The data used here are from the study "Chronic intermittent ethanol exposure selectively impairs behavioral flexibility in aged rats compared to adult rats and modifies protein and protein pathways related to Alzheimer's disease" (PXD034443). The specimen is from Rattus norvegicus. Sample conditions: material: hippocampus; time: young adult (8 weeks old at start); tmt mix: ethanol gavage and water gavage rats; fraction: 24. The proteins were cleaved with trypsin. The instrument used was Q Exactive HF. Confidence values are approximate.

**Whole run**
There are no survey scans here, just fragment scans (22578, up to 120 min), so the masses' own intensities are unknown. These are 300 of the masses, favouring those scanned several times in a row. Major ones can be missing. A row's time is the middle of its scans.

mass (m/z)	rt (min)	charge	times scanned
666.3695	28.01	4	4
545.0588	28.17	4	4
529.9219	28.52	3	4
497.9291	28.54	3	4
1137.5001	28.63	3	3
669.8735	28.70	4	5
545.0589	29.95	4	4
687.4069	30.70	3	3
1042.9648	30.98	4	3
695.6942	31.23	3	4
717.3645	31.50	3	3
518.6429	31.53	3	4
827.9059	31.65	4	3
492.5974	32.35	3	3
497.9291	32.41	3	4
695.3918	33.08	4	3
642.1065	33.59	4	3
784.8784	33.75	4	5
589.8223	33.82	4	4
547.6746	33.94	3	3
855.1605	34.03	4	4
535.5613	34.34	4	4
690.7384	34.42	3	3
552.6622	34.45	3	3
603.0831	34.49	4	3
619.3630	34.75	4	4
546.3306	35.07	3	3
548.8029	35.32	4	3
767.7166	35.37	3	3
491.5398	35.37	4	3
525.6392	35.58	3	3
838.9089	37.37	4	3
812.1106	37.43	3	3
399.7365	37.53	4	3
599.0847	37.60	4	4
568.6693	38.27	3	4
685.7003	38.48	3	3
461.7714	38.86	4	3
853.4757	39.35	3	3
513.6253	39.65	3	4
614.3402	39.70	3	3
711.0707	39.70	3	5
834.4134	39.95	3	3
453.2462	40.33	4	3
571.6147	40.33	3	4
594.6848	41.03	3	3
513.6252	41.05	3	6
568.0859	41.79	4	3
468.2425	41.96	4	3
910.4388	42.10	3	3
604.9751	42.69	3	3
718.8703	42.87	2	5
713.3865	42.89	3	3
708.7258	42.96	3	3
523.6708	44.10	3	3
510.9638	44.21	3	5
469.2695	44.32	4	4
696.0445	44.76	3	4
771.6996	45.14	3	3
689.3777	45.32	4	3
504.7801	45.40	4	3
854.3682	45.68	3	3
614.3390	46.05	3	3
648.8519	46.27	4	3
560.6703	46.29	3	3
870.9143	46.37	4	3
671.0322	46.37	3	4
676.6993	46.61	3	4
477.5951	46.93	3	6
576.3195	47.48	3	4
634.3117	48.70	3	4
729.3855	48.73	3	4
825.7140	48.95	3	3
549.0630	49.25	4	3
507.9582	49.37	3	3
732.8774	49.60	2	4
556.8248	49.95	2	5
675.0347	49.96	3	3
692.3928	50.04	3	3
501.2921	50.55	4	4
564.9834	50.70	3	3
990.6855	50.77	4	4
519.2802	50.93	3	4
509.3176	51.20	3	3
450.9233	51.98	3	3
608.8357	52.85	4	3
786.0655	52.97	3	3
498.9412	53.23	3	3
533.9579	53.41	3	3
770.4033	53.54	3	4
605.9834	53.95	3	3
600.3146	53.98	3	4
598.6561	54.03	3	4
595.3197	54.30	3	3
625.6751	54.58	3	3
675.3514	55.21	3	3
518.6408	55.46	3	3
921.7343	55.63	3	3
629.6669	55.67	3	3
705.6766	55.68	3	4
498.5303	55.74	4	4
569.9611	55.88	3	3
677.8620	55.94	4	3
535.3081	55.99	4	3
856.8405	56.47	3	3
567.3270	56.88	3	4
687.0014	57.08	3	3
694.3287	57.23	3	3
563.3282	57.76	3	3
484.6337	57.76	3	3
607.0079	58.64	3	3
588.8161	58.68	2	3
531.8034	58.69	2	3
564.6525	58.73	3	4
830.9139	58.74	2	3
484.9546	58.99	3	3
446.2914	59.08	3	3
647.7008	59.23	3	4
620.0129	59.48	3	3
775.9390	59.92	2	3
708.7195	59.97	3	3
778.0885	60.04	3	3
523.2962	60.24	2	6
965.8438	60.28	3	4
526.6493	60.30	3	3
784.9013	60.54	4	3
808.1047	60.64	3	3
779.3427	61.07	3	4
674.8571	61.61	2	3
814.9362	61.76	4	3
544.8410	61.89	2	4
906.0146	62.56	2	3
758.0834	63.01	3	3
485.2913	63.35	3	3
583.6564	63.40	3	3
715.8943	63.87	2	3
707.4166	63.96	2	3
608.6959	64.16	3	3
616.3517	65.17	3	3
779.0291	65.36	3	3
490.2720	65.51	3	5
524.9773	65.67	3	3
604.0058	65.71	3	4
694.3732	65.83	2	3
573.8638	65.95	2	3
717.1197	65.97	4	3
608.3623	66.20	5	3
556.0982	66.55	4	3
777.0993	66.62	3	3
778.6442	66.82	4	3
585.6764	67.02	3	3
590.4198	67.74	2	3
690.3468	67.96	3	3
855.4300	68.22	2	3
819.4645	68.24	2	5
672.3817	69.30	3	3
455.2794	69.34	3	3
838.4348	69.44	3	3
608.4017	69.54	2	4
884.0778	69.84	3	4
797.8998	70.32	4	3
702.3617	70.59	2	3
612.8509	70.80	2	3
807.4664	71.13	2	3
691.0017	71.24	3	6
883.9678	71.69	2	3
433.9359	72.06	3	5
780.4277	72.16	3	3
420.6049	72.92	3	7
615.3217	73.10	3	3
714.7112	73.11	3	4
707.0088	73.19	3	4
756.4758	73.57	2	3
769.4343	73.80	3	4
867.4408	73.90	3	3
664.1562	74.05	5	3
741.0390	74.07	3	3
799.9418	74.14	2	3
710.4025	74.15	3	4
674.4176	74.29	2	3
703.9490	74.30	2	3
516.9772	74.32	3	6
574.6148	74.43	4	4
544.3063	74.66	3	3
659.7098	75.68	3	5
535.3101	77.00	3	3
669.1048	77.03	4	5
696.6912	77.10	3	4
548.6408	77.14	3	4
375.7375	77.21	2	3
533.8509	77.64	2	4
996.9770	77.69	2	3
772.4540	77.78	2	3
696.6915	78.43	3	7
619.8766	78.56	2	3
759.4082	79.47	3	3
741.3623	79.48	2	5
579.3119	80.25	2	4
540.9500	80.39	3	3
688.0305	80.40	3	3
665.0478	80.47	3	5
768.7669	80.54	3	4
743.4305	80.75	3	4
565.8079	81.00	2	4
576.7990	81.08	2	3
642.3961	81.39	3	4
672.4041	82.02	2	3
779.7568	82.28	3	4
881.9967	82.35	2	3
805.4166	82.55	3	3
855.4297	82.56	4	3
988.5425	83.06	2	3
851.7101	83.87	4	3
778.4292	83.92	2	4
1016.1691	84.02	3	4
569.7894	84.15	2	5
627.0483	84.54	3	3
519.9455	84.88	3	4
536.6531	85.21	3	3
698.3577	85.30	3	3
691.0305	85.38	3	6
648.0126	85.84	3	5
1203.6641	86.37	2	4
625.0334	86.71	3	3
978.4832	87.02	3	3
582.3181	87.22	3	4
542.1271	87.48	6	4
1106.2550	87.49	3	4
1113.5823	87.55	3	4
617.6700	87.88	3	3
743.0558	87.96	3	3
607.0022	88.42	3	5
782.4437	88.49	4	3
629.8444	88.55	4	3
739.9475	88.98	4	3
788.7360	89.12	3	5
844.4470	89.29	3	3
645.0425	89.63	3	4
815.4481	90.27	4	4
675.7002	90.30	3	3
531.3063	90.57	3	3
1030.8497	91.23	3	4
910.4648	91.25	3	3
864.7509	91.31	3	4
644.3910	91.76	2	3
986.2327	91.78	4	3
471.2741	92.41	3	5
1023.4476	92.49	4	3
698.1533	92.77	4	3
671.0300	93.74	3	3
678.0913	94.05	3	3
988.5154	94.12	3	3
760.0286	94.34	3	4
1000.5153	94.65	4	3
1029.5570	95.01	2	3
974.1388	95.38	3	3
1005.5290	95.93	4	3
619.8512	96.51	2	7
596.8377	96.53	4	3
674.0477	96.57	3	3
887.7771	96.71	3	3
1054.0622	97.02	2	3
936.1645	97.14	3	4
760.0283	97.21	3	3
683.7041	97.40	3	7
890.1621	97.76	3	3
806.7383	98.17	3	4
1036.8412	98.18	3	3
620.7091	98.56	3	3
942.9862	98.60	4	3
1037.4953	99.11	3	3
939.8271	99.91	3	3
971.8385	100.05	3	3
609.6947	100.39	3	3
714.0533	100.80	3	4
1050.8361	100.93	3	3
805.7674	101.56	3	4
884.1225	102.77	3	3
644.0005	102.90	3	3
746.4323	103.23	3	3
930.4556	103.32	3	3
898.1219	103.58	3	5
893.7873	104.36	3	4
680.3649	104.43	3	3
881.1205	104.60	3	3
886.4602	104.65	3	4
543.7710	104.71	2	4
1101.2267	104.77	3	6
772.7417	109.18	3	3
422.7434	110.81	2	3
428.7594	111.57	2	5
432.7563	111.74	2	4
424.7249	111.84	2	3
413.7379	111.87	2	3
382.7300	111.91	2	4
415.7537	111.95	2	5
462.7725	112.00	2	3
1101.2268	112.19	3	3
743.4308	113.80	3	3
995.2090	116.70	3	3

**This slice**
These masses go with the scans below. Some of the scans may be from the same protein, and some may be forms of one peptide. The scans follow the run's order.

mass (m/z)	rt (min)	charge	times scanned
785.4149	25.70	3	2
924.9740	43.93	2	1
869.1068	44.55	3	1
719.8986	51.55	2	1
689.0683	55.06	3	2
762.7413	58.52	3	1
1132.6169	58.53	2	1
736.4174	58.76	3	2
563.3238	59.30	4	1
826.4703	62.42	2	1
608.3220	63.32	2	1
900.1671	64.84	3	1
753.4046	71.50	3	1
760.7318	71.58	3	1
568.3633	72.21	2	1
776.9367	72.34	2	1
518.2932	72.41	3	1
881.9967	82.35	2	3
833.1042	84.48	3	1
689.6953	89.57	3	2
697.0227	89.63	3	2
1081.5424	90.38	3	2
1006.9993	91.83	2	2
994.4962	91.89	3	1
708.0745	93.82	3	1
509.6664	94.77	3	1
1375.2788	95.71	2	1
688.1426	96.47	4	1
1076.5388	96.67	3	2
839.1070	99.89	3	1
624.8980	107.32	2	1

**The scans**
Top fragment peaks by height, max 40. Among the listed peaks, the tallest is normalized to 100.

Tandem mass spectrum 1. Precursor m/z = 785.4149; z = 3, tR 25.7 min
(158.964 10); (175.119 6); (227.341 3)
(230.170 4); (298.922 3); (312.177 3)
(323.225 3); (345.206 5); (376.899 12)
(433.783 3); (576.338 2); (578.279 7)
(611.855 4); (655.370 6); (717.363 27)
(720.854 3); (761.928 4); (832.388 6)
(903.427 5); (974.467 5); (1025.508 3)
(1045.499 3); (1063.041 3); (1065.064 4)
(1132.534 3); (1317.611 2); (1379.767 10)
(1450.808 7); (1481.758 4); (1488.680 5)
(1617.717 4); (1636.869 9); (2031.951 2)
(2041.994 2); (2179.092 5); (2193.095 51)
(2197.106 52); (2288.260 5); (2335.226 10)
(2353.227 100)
Possible peptides:
#1 (+304.21)-K(+304.21)EGGGGGASAAADGGAGAAASR | 0.99
What each peak is: {"175.119": "y1", "433.783": "b2 2+", "576.338": "b7 2+", "611.855": "b8 2+", "655.370": "b9 2+", "717.363": "y9", "761.928": "b12 2+", "832.388": "y10", "903.427": "y11", "974.467": "y12", "1045.499": "y13", "1132.534": "y14", "1317.611": "y17", "1488.680": "y20", "1617.717": "y21"}

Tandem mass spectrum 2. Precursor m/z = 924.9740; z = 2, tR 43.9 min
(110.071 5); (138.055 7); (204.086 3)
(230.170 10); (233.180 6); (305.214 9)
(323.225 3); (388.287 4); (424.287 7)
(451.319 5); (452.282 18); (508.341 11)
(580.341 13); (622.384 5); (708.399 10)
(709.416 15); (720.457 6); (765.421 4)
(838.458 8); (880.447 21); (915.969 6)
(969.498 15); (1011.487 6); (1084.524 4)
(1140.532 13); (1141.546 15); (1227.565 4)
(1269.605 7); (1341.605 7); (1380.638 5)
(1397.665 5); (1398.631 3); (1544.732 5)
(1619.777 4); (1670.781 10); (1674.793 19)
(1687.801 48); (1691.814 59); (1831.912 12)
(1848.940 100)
Possible peptides:
#1 (+304.21)-FQQGDMESNGK(+304.21) | 0.99
What each peak is: {"305.214": "cleaved tag", "424.287": "a1", "451.319": "y1", "452.282": "b1", "508.341": "y2", "580.341": "b2", "622.384": "y3", "708.399": "b3", "709.416": "y4", "765.421": "b4", "838.458": "y5", "880.447": "b5", "915.969": "parent-H2O 2+", "969.498": "y6", "1011.487": "b6", "1084.524": "y7", "1140.532": "b7", "1141.546": "y8", "1227.565": "b8", "1269.605": "y9", "1341.605": "b9", "1397.665": "y10", "1398.631": "b10", "1848.940": "parent"}

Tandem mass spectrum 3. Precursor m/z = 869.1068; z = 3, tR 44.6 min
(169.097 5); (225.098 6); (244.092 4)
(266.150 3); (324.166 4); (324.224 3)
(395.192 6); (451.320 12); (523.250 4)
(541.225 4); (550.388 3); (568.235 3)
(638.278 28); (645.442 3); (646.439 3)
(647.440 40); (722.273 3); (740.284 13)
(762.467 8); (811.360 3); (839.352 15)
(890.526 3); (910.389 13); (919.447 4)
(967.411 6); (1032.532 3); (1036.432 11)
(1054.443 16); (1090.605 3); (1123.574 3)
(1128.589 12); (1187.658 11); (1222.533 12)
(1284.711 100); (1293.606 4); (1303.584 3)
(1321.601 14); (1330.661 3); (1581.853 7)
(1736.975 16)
Possible peptides:
#1 SHVEDGDVAGSPAVPPAEQDPVK(+304.21) | 0.99
What each peak is: {"169.097": "PA internal", "225.098": "b2", "244.092": "QD internal", "266.150": "PPA internal", "324.166": "b3", "324.224": "y3 2+", "395.192": "PPAE internal", "451.320": "y1", "523.250": "PPAEQ internal", "541.225": "PAEQD internal", "550.388": "y2", "568.235": "b5", "638.278": "PPAEQD internal", "647.440": "y3", "722.273": "b7-H2O", "740.284": "b7", "762.467": "y4", "811.360": "a8", "839.352": "b8", "890.526": "y5", "910.389": "b9", "967.411": "b10", "1036.432": "b11-H2O", "1054.443": "b11", "1090.605": "y7", "1187.658": "y8", "1222.533": "b13", "1284.711": "y9", "1293.606": "a14", "1303.584": "b14-H2O", "1321.601": "b14"}

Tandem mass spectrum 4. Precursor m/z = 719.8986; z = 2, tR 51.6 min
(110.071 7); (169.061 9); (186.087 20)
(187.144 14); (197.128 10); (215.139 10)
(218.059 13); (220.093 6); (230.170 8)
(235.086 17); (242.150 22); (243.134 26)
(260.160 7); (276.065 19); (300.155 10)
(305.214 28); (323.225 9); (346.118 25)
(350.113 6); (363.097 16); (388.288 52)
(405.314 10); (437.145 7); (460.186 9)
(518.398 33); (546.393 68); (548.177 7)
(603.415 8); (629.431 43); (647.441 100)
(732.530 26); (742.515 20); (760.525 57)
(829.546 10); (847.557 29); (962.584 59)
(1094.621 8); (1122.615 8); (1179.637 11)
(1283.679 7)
Possible peptides:
#1 K(+304.21)ITISDC(+57.02)GQL | 0.95
What each peak is: {"186.087": "GQ internal", "187.144": "IT-CO internal", "197.128": "IT-H2O internal", "215.139": "IT internal", "218.059": "C(+57.02)G internal", "242.150": "y2-H2O", "243.134": "y2-NH3", "260.160": "y2", "276.065": "DC(+57.02) internal", "300.155": "y3-NH3", "305.214": "cleaved tag", "346.118": "C(+57.02)GQ internal", "363.097": "SDC(+57.02) internal", "405.314": "a1", "460.186": "y4-NH3", "518.398": "a2", "546.393": "b2", "629.431": "b3-H2O", "647.441": "b3", "732.530": "a4", "742.515": "b4-H2O", "760.525": "b4", "829.546": "b5-H2O", "847.557": "b5", "962.584": "b6", "1094.621": "a7", "1122.615": "b7", "1179.637": "b8"}

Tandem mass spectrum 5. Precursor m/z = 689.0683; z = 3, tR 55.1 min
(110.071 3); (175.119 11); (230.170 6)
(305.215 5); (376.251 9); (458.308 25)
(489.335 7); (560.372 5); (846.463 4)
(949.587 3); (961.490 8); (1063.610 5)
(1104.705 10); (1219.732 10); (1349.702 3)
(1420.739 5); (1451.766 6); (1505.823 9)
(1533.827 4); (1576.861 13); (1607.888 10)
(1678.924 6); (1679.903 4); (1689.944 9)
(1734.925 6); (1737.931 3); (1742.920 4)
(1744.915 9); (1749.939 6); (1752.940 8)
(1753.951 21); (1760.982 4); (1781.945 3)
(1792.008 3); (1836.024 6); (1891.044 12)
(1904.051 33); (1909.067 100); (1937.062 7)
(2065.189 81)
Possible peptides:
#1 (+304.21)-AIAGNDDVK(+304.21)DAIVR | 0.99
What each peak is: {"175.119": "y1", "305.215": "cleaved tag", "376.251": "b1", "458.308": "y4", "489.335": "b2", "560.372": "b3", "846.463": "b6", "961.490": "b7", "1104.705": "y7", "1219.732": "y8", "1505.823": "y11", "1576.861": "y12", "1607.888": "b10", "1678.924": "b11", "1689.944": "y13", "1792.008": "b12", "2065.189": "parent"}

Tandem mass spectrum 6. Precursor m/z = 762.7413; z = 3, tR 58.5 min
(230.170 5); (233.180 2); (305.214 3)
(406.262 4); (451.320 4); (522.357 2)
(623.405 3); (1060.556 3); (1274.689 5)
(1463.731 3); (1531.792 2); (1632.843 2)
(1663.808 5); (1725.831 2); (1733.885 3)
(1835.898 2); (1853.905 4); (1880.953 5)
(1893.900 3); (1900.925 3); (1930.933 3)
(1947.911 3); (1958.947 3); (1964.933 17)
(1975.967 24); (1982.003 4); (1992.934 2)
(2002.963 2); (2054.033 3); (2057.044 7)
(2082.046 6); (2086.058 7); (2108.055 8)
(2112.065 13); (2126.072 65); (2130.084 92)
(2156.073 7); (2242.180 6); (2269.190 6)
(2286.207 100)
Possible peptides:
#1 (+304.21)-TFTTQETITNAETAK(+304.21) with a sodium ion in place of a proton (+21.982 Da) (unlocalised) | 0.40
#2 another sequence or form | 0.60
What each peak is: {"305.214": "cleaved tag", "406.262": "b1", "451.320": "y1", "522.357": "y2", "623.405": "y3", "1060.556": "y7", "1274.689": "y9", "1531.792": "y11", "1632.843": "y12", "1663.808": "b12", "1733.885": "y13", "1835.898": "b14", "1880.953": "y14", "2286.207": "parent"}

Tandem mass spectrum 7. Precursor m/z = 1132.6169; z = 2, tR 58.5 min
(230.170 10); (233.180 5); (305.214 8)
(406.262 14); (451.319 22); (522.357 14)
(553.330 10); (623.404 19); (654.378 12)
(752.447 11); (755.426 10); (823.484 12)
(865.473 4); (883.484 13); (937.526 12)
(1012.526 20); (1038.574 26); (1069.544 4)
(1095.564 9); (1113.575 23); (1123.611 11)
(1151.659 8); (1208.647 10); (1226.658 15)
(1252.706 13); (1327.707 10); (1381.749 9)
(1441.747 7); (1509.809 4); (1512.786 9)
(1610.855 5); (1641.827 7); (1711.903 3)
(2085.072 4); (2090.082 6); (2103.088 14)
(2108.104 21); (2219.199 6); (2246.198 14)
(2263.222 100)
Possible peptides:
#1 (+304.21)-TFTTQETITNAETAK(+304.21) | 0.99
What each peak is: {"305.214": "cleaved tag", "406.262": "b1", "451.319": "y1", "522.357": "y2", "553.330": "b2", "623.404": "y3", "654.378": "b3", "752.447": "y4", "755.426": "b4", "823.484": "y5", "865.473": "b5-H2O", "883.484": "b5", "937.526": "y6", "1012.526": "b6", "1038.574": "y7", "1095.564": "b7-H2O", "1113.575": "b7", "1123.611": "parent-H2O 2+", "1151.659": "y8", "1208.647": "b8-H2O", "1226.658": "b8", "1252.706": "y9", "1327.707": "b9", "1381.749": "y10", "1441.747": "b10", "1509.809": "y11", "1512.786": "b11", "1610.855": "y12", "1641.827": "b12", "1711.903": "y13"}

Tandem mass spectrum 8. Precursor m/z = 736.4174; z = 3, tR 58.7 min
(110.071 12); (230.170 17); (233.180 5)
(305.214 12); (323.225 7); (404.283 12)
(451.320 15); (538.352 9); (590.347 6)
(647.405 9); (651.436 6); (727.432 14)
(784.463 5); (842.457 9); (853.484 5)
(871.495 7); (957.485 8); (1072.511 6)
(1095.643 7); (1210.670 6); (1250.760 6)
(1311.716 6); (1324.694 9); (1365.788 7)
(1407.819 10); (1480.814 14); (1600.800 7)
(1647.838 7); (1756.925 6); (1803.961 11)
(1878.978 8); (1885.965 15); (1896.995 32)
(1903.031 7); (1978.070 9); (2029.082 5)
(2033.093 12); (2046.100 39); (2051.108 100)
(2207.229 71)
Possible peptides:
#1 (+304.21)-VGELK(+304.21)DDDFEK(+304.21) | 0.99
What each peak is: {"305.214": "cleaved tag", "404.283": "b1", "451.320": "y1", "590.347": "b3", "727.432": "y3", "842.457": "y4", "957.485": "y5", "1072.511": "y6", "1250.760": "b6", "1365.788": "b7", "1480.814": "b8", "1756.925": "b10", "1803.961": "y10", "2207.229": "parent"}

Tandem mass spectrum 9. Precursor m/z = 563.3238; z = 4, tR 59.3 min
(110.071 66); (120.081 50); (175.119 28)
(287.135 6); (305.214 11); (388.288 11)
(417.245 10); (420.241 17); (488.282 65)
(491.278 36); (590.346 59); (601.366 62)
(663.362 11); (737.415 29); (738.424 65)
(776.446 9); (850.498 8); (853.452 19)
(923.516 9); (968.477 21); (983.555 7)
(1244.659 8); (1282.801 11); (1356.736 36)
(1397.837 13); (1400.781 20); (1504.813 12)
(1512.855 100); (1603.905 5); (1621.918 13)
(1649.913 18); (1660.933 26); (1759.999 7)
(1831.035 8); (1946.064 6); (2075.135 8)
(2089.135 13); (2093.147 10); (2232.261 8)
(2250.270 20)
Possible peptides:
#1 (+304.21)-DAVFLK(+304.21)DN(+0.98)HLAIER | 0.99
What each peak is: {"110.071": "immonium H", "120.081": "immonium F", "175.119": "y1", "287.135": "y2-NH3", "305.214": "cleaved tag", "417.245": "y3", "420.241": "b1", "488.282": "y4", "491.278": "b2", "590.346": "b3", "601.366": "y5", "663.362": "K(+304.21)DN(+0.98) internal", "737.415": "b4", "738.424": "y6", "776.446": "LK(+304.21)DN(+0.98) internal", "850.498": "b5", "853.452": "y7", "968.477": "y8", "1282.801": "b6", "1397.837": "b7", "1400.781": "y9", "1512.855": "b8", "1621.918": "a9", "1649.913": "b9", "1660.933": "y11", "1759.999": "y12", "1831.035": "y13", "2250.270": "parent"}

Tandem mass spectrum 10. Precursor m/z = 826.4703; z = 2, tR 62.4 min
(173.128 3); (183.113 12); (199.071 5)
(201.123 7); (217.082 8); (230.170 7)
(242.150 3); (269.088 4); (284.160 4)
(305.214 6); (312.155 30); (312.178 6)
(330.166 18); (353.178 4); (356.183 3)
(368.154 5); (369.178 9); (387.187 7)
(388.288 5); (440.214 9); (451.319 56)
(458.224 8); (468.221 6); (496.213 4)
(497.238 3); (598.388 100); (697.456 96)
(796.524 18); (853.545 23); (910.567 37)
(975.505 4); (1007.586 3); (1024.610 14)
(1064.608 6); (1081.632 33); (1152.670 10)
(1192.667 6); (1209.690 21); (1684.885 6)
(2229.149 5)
Possible peptides:
#1 ISELGAGNGGVVFK(+304.21) | 0.99
What each peak is: {"173.128": "a2", "183.113": "b2-H2O", "199.071": "SE-H2O internal", "201.123": "b2", "217.082": "SE internal", "242.150": "LGA internal", "305.214": "cleaved tag", "312.155": "b3-H2O", "330.166": "b3", "387.187": "SELG internal", "451.319": "y1", "598.388": "y2", "697.456": "y3", "796.524": "y4", "853.545": "y5", "910.567": "y6", "1007.586": "y7-NH3", "1024.610": "y7", "1064.608": "y8-NH3", "1081.632": "y8", "1152.670": "y9", "1192.667": "y10-NH3", "1209.690": "y10"}

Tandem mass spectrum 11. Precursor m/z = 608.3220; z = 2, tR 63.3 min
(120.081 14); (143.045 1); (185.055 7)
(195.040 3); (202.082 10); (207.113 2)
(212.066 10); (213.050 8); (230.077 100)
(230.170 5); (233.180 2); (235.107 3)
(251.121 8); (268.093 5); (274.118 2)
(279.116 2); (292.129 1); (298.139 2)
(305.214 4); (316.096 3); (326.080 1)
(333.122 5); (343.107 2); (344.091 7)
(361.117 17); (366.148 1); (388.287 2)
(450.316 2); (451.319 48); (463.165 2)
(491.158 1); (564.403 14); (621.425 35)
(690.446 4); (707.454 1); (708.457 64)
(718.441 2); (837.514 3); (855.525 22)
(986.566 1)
Possible peptides:
#1 DNMFSGLK(+304.21) | 0.99
What each peak is: {"120.081": "immonium F", "202.082": "a2", "207.113": "FS-CO internal", "212.066": "b2-H2O", "213.050": "b2-NH3", "230.077": "b2", "235.107": "FS internal", "251.121": "MF-CO internal", "274.118": "FSG-H2O internal", "279.116": "MF internal", "292.129": "FSG internal", "305.214": "cleaved tag", "333.122": "a3", "343.107": "b3-H2O", "344.091": "b3-NH3", "361.117": "b3", "366.148": "MFS internal", "451.319": "y1", "491.158": "b4-NH3", "564.403": "y2", "621.425": "y3", "690.446": "y4-H2O", "708.457": "y4", "837.514": "y5-H2O", "855.525": "y5", "986.566": "y6"}

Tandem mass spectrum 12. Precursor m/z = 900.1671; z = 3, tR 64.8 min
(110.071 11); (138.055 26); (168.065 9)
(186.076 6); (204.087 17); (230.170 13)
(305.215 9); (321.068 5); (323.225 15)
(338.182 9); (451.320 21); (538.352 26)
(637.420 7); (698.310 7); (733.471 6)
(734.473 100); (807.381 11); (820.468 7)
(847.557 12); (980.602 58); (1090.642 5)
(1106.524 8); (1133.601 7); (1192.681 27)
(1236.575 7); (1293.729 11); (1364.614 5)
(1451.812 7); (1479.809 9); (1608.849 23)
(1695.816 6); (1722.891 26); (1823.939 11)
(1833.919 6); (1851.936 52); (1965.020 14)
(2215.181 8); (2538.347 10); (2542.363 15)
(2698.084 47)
Possible peptides:
#1 (+304.21)-K(+304.21)QDPDTWENELPVSK(+304.21) | 0.99
What each peak is: {"305.215": "cleaved tag", "451.320": "y1", "538.352": "y2", "637.420": "y3", "734.473": "y4", "847.557": "y5", "980.602": "b3", "1090.642": "y7", "1192.681": "b5", "1293.729": "b6", "1451.812": "a7", "1479.809": "b7", "1608.849": "b8", "1722.891": "b9", "1823.939": "a10", "1833.919": "y13", "1851.936": "b10", "1965.020": "b11"}

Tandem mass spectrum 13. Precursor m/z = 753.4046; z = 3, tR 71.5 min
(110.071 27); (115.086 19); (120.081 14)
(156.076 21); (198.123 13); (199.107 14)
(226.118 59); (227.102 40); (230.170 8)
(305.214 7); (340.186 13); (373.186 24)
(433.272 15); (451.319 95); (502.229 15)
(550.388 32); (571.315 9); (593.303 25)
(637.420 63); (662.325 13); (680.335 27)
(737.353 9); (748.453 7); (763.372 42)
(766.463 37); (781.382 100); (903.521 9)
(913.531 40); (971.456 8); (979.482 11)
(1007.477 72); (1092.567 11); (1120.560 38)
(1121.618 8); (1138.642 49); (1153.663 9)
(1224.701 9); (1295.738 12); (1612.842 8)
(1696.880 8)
Possible peptides:
#1 (+304.21)-GAC(+57.02)STPELPQFESVK(+304.21) | 0.99
What each peak is: {"120.081": "immonium F", "198.123": "PQ-CO internal", "199.107": "TP internal", "226.118": "PQ internal", "227.102": "PE internal", "305.214": "cleaved tag", "340.186": "PEL internal", "373.186": "PQF internal", "433.272": "b2", "451.319": "y1", "502.229": "PQFE internal", "550.388": "y2", "593.303": "b3", "637.420": "y3", "662.325": "b4-H2O", "680.335": "b4", "748.453": "y4-H2O", "763.372": "b5-H2O", "766.463": "y4", "781.382": "b5", "913.531": "y5", "979.482": "a7", "1007.477": "b7", "1092.567": "a8", "1120.560": "b8", "1121.618": "y7-NH3", "1138.642": "y7"}

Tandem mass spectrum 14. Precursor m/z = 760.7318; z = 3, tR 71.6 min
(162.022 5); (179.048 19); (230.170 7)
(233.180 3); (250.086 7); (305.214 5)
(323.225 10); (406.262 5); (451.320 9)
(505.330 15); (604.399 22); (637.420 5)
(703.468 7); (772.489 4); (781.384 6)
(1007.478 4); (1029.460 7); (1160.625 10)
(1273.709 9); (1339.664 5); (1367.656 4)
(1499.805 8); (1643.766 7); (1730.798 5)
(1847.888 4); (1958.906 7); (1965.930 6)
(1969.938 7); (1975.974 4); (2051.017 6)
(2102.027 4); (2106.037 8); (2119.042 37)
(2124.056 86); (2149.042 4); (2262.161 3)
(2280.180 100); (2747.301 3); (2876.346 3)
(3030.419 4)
Possible peptides: not identified

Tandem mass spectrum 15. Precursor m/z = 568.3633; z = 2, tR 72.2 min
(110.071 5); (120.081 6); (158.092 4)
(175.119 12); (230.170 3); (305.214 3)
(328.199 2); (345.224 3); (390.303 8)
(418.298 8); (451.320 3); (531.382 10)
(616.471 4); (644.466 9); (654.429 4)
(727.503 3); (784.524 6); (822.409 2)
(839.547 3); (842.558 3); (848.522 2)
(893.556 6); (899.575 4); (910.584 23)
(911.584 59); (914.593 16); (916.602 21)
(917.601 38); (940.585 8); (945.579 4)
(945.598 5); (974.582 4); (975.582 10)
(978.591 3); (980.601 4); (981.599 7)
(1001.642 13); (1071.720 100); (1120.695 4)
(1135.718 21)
Possible peptides:
#1 (+304.21)-ILLM(+15.99)GLR | 0.90
What each peak is: {"158.092": "y1-NH3", "175.119": "y1", "305.214": "cleaved tag", "328.199": "y3-NH3", "345.224": "y3", "390.303": "a1", "418.298": "b1", "531.382": "b2", "616.471": "a3", "644.466": "b3", "654.429": "y6-CH4SO", "727.503": "b4-CH4SO", "784.524": "b5-CH4SO", "848.522": "b5", "1135.718": "parent"}

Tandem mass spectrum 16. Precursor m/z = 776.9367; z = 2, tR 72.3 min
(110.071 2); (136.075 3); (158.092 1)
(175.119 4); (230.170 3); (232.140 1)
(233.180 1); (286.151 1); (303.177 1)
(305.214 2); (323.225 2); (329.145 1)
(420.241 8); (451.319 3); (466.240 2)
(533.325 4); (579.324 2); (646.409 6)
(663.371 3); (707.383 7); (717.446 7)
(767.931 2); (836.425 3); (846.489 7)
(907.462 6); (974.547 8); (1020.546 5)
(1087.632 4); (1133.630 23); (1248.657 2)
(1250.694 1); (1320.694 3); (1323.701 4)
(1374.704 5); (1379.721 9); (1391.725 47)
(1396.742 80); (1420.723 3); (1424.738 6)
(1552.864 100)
Possible peptides:
#1 (+304.21)-DLLAEQLYAGR | 0.99
What each peak is: {"136.075": "immonium Y", "158.092": "y1-NH3", "175.119": "y1", "232.140": "y2", "286.151": "y3-NH3", "303.177": "y3", "305.214": "cleaved tag", "329.145": "AEQ internal", "420.241": "b1", "466.240": "y4", "533.325": "b2", "579.324": "y5", "646.409": "b3", "707.383": "y6", "717.446": "b4", "767.931": "parent-H2O 2+", "836.425": "y7", "846.489": "b5", "907.462": "y8", "974.547": "b6", "1020.546": "y9", "1087.632": "b7", "1133.630": "y10", "1250.694": "b8", "1552.864": "parent"}

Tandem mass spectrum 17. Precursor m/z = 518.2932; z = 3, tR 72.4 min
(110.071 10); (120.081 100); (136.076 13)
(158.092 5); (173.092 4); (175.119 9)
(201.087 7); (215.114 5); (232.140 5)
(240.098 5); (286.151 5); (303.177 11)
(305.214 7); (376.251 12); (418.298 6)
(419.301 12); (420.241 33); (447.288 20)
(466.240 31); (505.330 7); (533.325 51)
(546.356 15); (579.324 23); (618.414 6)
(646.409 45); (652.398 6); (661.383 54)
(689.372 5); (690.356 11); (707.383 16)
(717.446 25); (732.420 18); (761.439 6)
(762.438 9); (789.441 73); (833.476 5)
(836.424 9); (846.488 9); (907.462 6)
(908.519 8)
The same neutral mass as scan 16, in a different charge state and at about the same time. The peaks in common include that scan's y1, y2, y3, y4, y5, y6, y7 and y8.
Possible peptides:
#1 (+304.21)-DLLAEQLYAGR | 0.99
What each peak is: {"136.076": "immonium Y", "158.092": "y1-NH3", "173.092": "AE-CO internal", "175.119": "y1", "201.087": "AE internal", "215.114": "y2-NH3", "232.140": "y2", "286.151": "y3-NH3", "303.177": "y3", "305.214": "cleaved tag", "420.241": "b1", "466.240": "y4", "505.330": "a2", "533.325": "b2", "579.324": "y5", "618.414": "a3", "646.409": "b3", "690.356": "y6-NH3", "707.383": "y6", "717.446": "b4", "836.424": "y7", "846.488": "b5", "907.462": "y8"}

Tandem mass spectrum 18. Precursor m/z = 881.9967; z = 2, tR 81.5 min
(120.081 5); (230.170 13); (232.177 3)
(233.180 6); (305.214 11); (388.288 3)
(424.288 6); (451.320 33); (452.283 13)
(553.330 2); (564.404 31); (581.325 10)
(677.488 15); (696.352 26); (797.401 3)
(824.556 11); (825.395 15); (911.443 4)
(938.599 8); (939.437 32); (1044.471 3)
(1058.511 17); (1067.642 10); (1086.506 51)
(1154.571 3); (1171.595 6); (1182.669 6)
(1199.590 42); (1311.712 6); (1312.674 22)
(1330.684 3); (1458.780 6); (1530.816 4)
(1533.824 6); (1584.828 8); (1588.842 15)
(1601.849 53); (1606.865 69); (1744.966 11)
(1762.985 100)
Possible peptides:
#1 (+304.21)-FEDENFILK(+304.21) | 0.99
What each peak is: {"120.081": "immonium F", "305.214": "cleaved tag", "424.288": "a1", "451.320": "y1", "452.283": "b1", "553.330": "a2", "564.404": "y2", "581.325": "b2", "677.488": "y3", "696.352": "b3", "797.401": "a4", "824.556": "y4", "825.395": "b4", "911.443": "a5", "938.599": "y5", "939.437": "b5", "1058.511": "a6", "1067.642": "y6", "1086.506": "b6", "1171.595": "a7", "1182.669": "y7", "1199.590": "b7", "1311.712": "y8", "1312.674": "b8", "1762.985": "parent"}

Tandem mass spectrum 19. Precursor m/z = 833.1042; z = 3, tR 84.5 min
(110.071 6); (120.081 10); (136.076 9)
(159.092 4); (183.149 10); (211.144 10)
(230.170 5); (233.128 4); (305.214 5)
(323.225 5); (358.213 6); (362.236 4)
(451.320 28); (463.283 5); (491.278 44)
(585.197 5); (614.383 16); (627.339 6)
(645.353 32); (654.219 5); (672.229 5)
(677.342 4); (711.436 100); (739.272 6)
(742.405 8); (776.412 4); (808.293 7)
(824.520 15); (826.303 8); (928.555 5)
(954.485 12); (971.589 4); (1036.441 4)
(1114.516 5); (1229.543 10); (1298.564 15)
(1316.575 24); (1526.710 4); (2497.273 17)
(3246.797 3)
Possible peptides:
#1 (+304.21)-GEPGPPDC(+57.02)DSPLFLPYK(+304.21) | 0.99
What each peak is: {"120.081": "immonium F", "136.076": "immonium Y", "183.149": "PL-CO internal", "211.144": "PL internal", "305.214": "cleaved tag", "358.213": "PLF internal", "362.236": "b1", "451.320": "y1", "463.283": "a2", "491.278": "b2", "585.197": "PPDC(+57.02)D internal", "614.383": "y2", "627.339": "b4-H2O", "645.353": "b4", "672.229": "PPDC(+57.02)DS internal", "711.436": "y3", "742.405": "b5", "824.520": "y4", "954.485": "b7", "971.589": "y5", "1114.516": "b8", "1229.543": "b9", "1298.564": "b10-H2O", "1316.575": "b10", "1526.710": "b12"}

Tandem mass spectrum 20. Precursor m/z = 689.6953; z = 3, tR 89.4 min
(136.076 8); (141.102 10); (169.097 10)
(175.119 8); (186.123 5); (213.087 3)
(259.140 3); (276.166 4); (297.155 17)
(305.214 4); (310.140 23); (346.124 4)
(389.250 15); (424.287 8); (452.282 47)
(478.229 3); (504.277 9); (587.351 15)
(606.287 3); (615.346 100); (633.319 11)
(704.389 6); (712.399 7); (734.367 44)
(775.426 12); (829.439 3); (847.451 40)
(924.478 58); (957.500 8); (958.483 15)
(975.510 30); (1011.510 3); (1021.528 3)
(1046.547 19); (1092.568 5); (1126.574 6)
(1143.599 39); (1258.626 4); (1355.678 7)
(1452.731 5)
Possible peptides:
#1 (+304.21)-FYPPDPAQLTEDITR | 0.99
What each peak is: {"136.076": "immonium Y", "141.102": "PA-CO internal", "169.097": "PA internal", "175.119": "y1", "186.123": "y3-H2O 2+", "213.087": "PD internal", "259.140": "y2-NH3", "276.166": "y2", "297.155": "PAQ internal", "305.214": "cleaved tag", "310.140": "PPD internal", "346.124": "TED internal", "389.250": "y3", "424.287": "a1", "452.282": "b1", "478.229": "PPDPA internal", "504.277": "y4", "587.351": "a2", "606.287": "PPDPAQ internal", "615.346": "b2", "633.319": "y5", "712.399": "b3", "734.367": "y6", "829.439": "y7-H2O", "847.451": "y7", "924.478": "b5", "957.500": "y8-H2O", "958.483": "y8-NH3", "975.510": "y8", "1021.528": "b6", "1046.547": "y9", "1092.568": "b7", "1126.574": "y10-NH3", "1143.599": "y10", "1258.626": "y11", "1355.678": "y12", "1452.731": "y13"}

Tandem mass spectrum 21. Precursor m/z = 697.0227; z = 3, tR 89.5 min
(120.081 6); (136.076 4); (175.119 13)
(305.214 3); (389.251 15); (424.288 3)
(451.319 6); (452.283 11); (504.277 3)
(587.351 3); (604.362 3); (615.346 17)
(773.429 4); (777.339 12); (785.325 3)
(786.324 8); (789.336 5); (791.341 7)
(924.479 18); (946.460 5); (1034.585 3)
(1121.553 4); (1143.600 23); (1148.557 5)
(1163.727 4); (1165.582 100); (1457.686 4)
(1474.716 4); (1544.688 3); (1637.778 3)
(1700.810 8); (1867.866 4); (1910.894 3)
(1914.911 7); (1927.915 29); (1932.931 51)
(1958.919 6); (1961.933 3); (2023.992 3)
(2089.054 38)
Possible peptides:
#1 (+304.21)-FYPPDPAQLTEDITR plus a sodium ion in place of a proton (+21.982 Da), site not determined | 0.40
#2 another sequence or form | 0.60
What each peak is: {"120.081": "immonium F", "136.076": "immonium Y", "175.119": "y1", "305.214": "cleaved tag", "389.251": "y3", "424.288": "a1", "452.283": "b1", "504.277": "y4", "587.351": "a2", "615.346": "b2", "946.460": "b5", "1143.600": "y10", "1457.686": "y13-NH3", "1474.716": "y13", "1637.778": "y14", "1700.810": "b12", "2089.054": "parent"}

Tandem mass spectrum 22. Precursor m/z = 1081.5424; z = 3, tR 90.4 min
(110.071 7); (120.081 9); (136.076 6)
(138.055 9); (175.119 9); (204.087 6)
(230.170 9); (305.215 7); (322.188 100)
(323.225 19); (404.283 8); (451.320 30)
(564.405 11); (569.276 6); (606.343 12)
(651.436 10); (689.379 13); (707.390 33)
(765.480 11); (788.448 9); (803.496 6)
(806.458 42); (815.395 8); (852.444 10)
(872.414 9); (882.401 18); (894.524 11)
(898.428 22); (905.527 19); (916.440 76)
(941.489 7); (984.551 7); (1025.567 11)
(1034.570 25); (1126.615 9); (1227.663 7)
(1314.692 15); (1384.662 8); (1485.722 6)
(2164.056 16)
Possible peptides:
#1 (+304.21)-DFM(+15.99)TTPPC(+57.02)ITTETISTTMENSLK(+304.21) | 0.99
What each peak is: {"120.081": "immonium F", "305.215": "cleaved tag", "451.320": "y1", "564.405": "y2", "569.276": "PPC(+57.02)IT internal", "651.436": "y3", "765.480": "y4", "815.395": "b4", "852.444": "b5-CH4SO", "894.524": "y5", "898.428": "b5-H2O", "916.440": "b5", "1025.567": "y6", "1126.615": "y7", "1227.663": "y8", "1314.692": "y9"}

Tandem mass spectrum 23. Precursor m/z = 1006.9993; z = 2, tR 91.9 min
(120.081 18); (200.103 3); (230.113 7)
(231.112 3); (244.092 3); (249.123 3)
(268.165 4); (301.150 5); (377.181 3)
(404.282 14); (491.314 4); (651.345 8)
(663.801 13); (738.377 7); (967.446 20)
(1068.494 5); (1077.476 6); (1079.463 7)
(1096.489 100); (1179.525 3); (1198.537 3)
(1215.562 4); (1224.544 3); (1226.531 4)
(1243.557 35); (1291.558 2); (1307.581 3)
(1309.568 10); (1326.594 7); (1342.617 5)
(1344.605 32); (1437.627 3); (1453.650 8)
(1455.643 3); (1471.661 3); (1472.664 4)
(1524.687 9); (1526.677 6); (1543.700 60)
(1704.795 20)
Possible peptides: unknown

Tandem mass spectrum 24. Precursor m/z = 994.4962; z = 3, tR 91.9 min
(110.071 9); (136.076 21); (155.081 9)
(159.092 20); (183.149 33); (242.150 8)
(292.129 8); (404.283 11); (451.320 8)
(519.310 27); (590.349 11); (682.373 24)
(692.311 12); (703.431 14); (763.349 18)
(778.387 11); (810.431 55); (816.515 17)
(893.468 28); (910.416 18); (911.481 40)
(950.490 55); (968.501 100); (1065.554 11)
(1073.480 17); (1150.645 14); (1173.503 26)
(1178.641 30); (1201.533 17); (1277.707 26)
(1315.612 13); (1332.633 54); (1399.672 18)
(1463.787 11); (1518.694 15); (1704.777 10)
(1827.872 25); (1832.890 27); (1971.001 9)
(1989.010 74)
Possible peptides:
#1 (+304.21)-VDYQTGPIVWGEPGTNGQHAFYQL | 0.99
What each peak is: {"110.071": "immonium H", "136.076": "immonium Y", "155.081": "GP internal", "159.092": "immonium W", "242.150": "y2-H2O", "292.129": "YQ internal", "404.283": "b1", "519.310": "b2", "682.373": "b3", "778.387": "y6", "810.431": "b4", "893.468": "b5-H2O", "911.481": "b5", "950.490": "b6-H2O", "968.501": "b6", "1065.554": "b7", "1150.645": "a8", "1178.641": "b8", "1277.707": "b9", "1315.612": "y12-NH3", "1332.633": "y12", "1463.787": "b10", "1518.694": "y14", "1704.777": "y15"}

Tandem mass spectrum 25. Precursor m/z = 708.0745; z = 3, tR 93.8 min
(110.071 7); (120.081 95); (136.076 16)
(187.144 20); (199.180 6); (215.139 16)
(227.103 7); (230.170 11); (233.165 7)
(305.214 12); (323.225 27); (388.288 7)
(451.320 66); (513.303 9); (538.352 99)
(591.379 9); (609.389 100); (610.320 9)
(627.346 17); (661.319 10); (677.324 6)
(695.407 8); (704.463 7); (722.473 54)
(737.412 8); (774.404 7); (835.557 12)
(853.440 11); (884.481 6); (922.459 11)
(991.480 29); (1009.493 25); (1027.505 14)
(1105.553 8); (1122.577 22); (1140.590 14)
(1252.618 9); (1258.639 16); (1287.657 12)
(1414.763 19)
Possible peptides:
#1 TLANLNPESSLFIIASK(+304.21) | 0.99
What each peak is: {"120.081": "immonium F", "187.144": "a2", "215.139": "b2", "227.103": "PE internal", "305.214": "cleaved tag", "451.320": "y1", "513.303": "b5", "538.352": "y2", "591.379": "y3-H2O", "609.389": "y3", "610.320": "b6-NH3", "627.346": "b6", "661.319": "PESSLF internal", "704.463": "y4-H2O", "722.473": "y4", "835.557": "y5", "853.440": "b8", "922.459": "b9-H2O", "1009.493": "b10-H2O", "1027.505": "b10", "1122.577": "b11-H2O", "1140.590": "b11", "1287.657": "b12"}

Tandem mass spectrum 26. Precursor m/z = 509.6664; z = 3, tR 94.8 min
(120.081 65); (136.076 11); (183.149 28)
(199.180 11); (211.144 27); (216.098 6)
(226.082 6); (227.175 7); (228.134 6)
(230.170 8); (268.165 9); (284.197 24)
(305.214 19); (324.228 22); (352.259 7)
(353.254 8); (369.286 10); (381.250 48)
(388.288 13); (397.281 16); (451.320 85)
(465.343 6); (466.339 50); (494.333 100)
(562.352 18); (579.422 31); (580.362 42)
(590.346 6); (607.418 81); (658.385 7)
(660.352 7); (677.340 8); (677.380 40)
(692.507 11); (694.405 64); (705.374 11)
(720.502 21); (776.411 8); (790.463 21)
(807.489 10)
Possible peptides: no peptide assigned

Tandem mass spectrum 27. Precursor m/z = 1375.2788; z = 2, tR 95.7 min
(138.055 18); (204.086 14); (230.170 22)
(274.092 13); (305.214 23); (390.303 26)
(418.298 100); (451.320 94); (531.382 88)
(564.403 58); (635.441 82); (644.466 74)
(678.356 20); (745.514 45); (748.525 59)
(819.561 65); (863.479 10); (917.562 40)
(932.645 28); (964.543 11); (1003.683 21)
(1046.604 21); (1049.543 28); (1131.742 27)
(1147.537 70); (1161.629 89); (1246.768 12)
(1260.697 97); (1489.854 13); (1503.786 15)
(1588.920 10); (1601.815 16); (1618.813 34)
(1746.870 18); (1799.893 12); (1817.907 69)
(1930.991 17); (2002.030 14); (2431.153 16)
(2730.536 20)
Possible peptides:
#1 (+304.21)-IIITGDEDVDQDQALALAIK(+304.21) | 0.99
What each peak is: {"305.214": "cleaved tag", "390.303": "a1", "418.298": "b1", "451.320": "y1", "531.382": "b2", "564.403": "y2", "635.441": "y3", "644.466": "b3", "745.514": "b4", "748.525": "y4", "819.561": "y5", "917.562": "b6", "932.645": "y6", "1003.683": "y7", "1046.604": "b7", "1131.742": "y8", "1161.629": "b8", "1246.768": "y9", "1260.697": "b9", "1489.854": "y11", "1503.786": "b11", "1588.920": "y12", "1618.813": "b12", "1746.870": "b13", "1799.893": "b14-H2O", "1817.907": "b14", "1930.991": "b15", "2002.030": "b16"}

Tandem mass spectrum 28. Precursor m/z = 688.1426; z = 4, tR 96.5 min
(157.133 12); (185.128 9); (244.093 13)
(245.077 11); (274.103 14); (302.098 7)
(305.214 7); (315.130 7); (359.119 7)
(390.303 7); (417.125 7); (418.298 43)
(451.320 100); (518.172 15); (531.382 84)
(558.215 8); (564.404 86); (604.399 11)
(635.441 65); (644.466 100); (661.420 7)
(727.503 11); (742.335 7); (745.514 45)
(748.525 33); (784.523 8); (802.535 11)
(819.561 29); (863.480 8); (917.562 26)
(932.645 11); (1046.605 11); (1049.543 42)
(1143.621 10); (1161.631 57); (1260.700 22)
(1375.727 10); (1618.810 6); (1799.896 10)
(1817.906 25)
Same neutral mass as scan 27, in a different charge state. The peaks in common include scan 27's b12, b14, y1, y2, y3, y4, y5 and y6.
Possible peptides:
#1 (+304.21)-IIITGDEDVDQDQALALAIK(+304.21) | 0.99
What each peak is: {"157.133": "AL-CO internal", "185.128": "AL internal", "244.093": "DQ internal", "245.077": "DE internal", "274.103": "TGD internal", "302.098": "GDE internal", "305.214": "cleaved tag", "315.130": "DQA internal", "359.119": "DQD internal", "390.303": "a1", "417.125": "GDED internal", "418.298": "b1", "451.320": "y1", "531.382": "b2", "564.404": "y2", "635.441": "y3", "644.466": "b3", "727.503": "b4-H2O", "745.514": "b4", "748.525": "y4", "784.523": "b5-H2O", "802.535": "b5", "819.561": "y5", "917.562": "b6", "932.645": "y6", "1046.605": "b7", "1143.621": "b8-H2O", "1161.631": "b8", "1260.700": "b9", "1375.727": "b10", "1618.810": "b12", "1799.896": "b14-H2O", "1817.906": "b14"}

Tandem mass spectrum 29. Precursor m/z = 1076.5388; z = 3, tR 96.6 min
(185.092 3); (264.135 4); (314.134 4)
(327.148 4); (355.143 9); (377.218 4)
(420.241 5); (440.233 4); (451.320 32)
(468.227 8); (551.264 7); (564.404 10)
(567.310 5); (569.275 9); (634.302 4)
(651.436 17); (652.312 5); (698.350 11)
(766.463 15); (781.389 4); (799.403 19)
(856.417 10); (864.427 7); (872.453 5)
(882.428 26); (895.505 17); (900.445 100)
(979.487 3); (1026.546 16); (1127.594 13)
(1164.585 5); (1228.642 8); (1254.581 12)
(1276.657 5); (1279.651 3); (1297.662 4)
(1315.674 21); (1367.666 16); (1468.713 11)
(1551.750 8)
Compared with scan 22, this peptide measures about 15.01 Da lighter. The peaks in common include that scan's y1, y2 and y3.
Possible peptides:
#1 (+304.21)-DFMTTPPC(+57.02)ITTETISTTMEN(+0.98)SLK(+304.21) | 0.99
What each peak is: {"355.143": "PPC(+57.02) internal", "420.241": "b1", "451.320": "y1", "468.227": "PPC(+57.02)I internal", "564.404": "y2", "567.310": "b2", "569.275": "PPC(+57.02)IT internal", "651.436": "y3", "698.350": "b3", "766.463": "y4", "781.389": "b4-H2O", "799.403": "b4", "872.453": "a5", "882.428": "b5-H2O", "895.505": "y5", "900.445": "b5", "979.487": "b6-H2O", "1026.546": "y6", "1127.594": "y7", "1164.585": "y18 2+", "1228.642": "y8", "1254.581": "b8", "1297.662": "y9-H2O", "1315.674": "y9", "1367.666": "b9", "1468.713": "b10", "1551.750": "b11-H2O"}

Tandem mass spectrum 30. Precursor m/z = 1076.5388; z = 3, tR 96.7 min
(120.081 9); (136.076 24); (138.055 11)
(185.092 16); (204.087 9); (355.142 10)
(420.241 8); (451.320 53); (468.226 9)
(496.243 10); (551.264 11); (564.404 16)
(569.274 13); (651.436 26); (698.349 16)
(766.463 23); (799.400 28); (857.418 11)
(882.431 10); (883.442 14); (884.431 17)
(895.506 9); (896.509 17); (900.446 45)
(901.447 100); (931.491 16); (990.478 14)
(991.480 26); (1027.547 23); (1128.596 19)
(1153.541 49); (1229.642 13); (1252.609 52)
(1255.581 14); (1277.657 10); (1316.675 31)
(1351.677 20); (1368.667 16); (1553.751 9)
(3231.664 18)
The same precursor as scan 29 and at about the same time. Recurring here: scan 29's b3, b4, b5, y1, y2, y3, y4 and y5.
Possible peptides:
#1 (+304.21)-DFMTTPPC(+57.02)ITTETISTTMEN(+0.98)SLK(+304.21) | 0.90
What each peak is: {"120.081": "immonium F", "355.142": "PPC(+57.02) internal", "420.241": "b1", "451.320": "y1", "468.226": "PPC(+57.02)I internal", "564.404": "y2", "569.274": "PPC(+57.02)IT internal", "651.436": "y3", "698.349": "b3", "766.463": "y4", "799.400": "b4", "882.431": "b5-H2O", "895.506": "y5", "900.446": "b5"}

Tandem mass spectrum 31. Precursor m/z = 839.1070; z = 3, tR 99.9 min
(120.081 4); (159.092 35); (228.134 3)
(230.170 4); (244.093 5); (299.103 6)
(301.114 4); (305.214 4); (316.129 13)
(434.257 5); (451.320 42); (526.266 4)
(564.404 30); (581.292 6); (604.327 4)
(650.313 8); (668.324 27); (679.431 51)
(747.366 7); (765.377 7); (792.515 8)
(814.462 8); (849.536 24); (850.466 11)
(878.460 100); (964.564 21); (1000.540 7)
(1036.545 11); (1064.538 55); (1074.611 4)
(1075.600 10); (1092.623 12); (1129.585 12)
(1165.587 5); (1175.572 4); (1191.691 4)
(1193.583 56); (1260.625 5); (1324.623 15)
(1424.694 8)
Possible peptides:
#1 (+304.21)-EM(+15.99)SPLWEMVQDGIDLK(+304.21) | 0.99
What each peak is: {"159.092": "immonium W", "228.134": "VQ internal", "244.093": "QD internal", "301.114": "QDG internal", "305.214": "cleaved tag", "316.129": "WE internal", "434.257": "b1", "451.320": "y1", "526.266": "PLWE internal", "564.404": "y2", "581.292": "b2", "604.327": "b3-CH4SO", "650.313": "b3-H2O", "668.324": "b3", "679.431": "y3", "747.366": "b4-H2O", "765.377": "b4", "792.515": "y4", "814.462": "b5-CH4SO", "849.536": "y5", "850.466": "a5", "878.460": "b5", "964.564": "y6", "1000.540": "b6-CH4SO", "1036.545": "a6", "1064.538": "b6", "1074.611": "y7-H2O", "1075.600": "y7-NH3", "1092.623": "y7", "1129.585": "b7-CH4SO", "1165.587": "a7", "1175.572": "b7-H2O", "1191.691": "y8", "1193.583": "b7", "1260.625": "b8-CH4SO", "1324.623": "b8"}

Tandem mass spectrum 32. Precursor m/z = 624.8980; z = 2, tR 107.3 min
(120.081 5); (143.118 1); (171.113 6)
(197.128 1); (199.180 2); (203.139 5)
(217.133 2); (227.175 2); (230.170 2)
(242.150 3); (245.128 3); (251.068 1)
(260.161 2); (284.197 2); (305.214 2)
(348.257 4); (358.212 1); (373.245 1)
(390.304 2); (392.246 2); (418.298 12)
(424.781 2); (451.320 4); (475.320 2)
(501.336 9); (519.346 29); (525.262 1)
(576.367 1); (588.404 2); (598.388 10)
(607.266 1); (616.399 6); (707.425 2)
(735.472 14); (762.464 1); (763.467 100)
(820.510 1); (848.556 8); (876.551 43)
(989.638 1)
Possible peptides:
#1 (+304.21)-LTPFILGAL | 0.99
What each peak is: {"120.081": "immonium F", "143.118": "LG-CO internal", "171.113": "LG internal", "199.180": "IL-CO internal", "203.139": "y2", "217.133": "PF-CO internal", "227.175": "IL internal", "242.150": "y3-H2O", "245.128": "PF internal", "260.161": "y3", "284.197": "ILG internal", "305.214": "cleaved tag", "358.212": "PFI internal", "373.245": "y4", "390.304": "a1", "418.298": "b1", "501.336": "b2-H2O", "519.346": "b2", "588.404": "a3", "598.388": "b3-H2O", "616.399": "b3", "735.472": "a4", "763.467": "b4", "848.556": "a5", "876.551": "b5", "989.638": "b6"}

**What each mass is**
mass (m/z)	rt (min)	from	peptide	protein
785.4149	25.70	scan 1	(+304.21)-K(+304.21)EGGGGGASAAADGGAGAAASR	Ksr1
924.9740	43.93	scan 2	(+304.21)-FQQGDMESNGK(+304.21)	Gpi
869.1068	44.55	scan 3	SHVEDGDVAGSPAVPPAEQDPVK(+304.21)	Rrbp1
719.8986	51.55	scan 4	K(+304.21)ITISDC(+57.02)GQL	Ppia
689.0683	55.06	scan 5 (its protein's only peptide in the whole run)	(+304.21)-AIAGNDDVK(+304.21)DAIVR	Armc6 (rests on one peptide)
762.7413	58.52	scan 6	(+304.21)-TFTTQETITNAETAK(+304.21), carrying a sodium ion in place of a proton (+21.982 Da) at an undetermined site (only a guess)	Gpi, if the peptide is right
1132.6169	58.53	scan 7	(+304.21)-TFTTQETITNAETAK(+304.21)	Gpi
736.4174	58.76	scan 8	(+304.21)-VGELK(+304.21)DDDFEK(+304.21)	Map2k1
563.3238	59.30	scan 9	(+304.21)-DAVFLK(+304.21)DN(+0.98)HLAIER	Epb41l1
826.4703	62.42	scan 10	ISELGAGNGGVVFK(+304.21)	Map2k1
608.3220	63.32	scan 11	DNMFSGLK(+304.21)	Gpi
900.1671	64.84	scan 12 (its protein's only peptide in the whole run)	(+304.21)-K(+304.21)QDPDTWENELPVSK(+304.21)	Usp13 (rests on one peptide)
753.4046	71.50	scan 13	(+304.21)-GAC(+57.02)STPELPQFESVK(+304.21)	Epb41l1
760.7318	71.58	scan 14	unknown	-
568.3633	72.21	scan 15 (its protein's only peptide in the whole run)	(+304.21)-ILLM(+15.99)GLR	Rragd (rests on one peptide)
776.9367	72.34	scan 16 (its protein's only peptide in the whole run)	(+304.21)-DLLAEQLYAGR	Them6 (rests on one peptide)
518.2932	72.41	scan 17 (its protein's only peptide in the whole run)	(+304.21)-DLLAEQLYAGR	Them6 (rests on one peptide)
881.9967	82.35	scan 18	(+304.21)-FEDENFILK(+304.21)	Ppia
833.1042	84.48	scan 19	(+304.21)-GEPGPPDC(+57.02)DSPLFLPYK(+304.21)	Rrbp1
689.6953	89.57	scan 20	(+304.21)-FYPPDPAQLTEDITR	Epb41l1
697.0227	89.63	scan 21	(+304.21)-FYPPDPAQLTEDITR plus a sodium ion in place of a proton (+21.982 Da), site not determined (only a guess)	Epb41l1, if the peptide is right
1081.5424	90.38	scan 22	(+304.21)-DFM(+15.99)TTPPC(+57.02)ITTETISTTMENSLK(+304.21)	Epb41l1
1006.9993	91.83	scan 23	unknown	-
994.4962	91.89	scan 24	(+304.21)-VDYQTGPIVWGEPGTNGQHAFYQL	Gpi
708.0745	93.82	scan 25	TLANLNPESSLFIIASK(+304.21)	Gpi
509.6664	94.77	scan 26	unknown	-
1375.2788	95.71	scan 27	(+304.21)-IIITGDEDVDQDQALALAIK(+304.21)	Epb41l1
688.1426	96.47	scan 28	(+304.21)-IIITGDEDVDQDQALALAIK(+304.21)	Epb41l1
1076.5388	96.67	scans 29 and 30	(+304.21)-DFMTTPPC(+57.02)ITTETISTTMEN(+0.98)SLK(+304.21)	Epb41l1
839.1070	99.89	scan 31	(+304.21)-EM(+15.99)SPLWEMVQDGIDLK(+304.21)	Nfs1
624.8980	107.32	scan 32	(+304.21)-LTPFILGAL	Gpi

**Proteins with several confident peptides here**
- Scans 2, 7, 11, 24, 25 and 32: 6 peptides of Glucose-6-phosphate isomerase (Gpi, Q6P6V0). These scans cover residues 82-89, 195-226, 352-362, 371-394 and 482-490 of its 558 residues. Scan 6 may belong here too.
- Scans 3 and 19: 2 peptides of Ribosome-binding protein 1 (Rrbp1, F1M853). These scans cover residues 685-701 and 1310-1332 of its 1453 residues.
- Scans 4 and 18: 2 peptides of Peptidyl-prolyl cis-trans isomerase A (Ppia, P10111). These scans cover residues 83-91 and 155-164 of its 164 residues.
- Scans 8 and 10: 2 peptides of Dual specificity mitogen-activated protein kinase kinase 1 (Map2k1, Q01986). These scans cover residues 60-84 of its 393 residues.
- Scans 9, 13, 20, 22, 27, 28, 29 and 30: 5 peptides of Band 4.1-like protein 1 (Epb41l1, Q9WTP0). These scans cover residues 175-189, 590-603, 681-695, 737-759 and 826-845 of its 879 residues. Scan 21 may belong here too.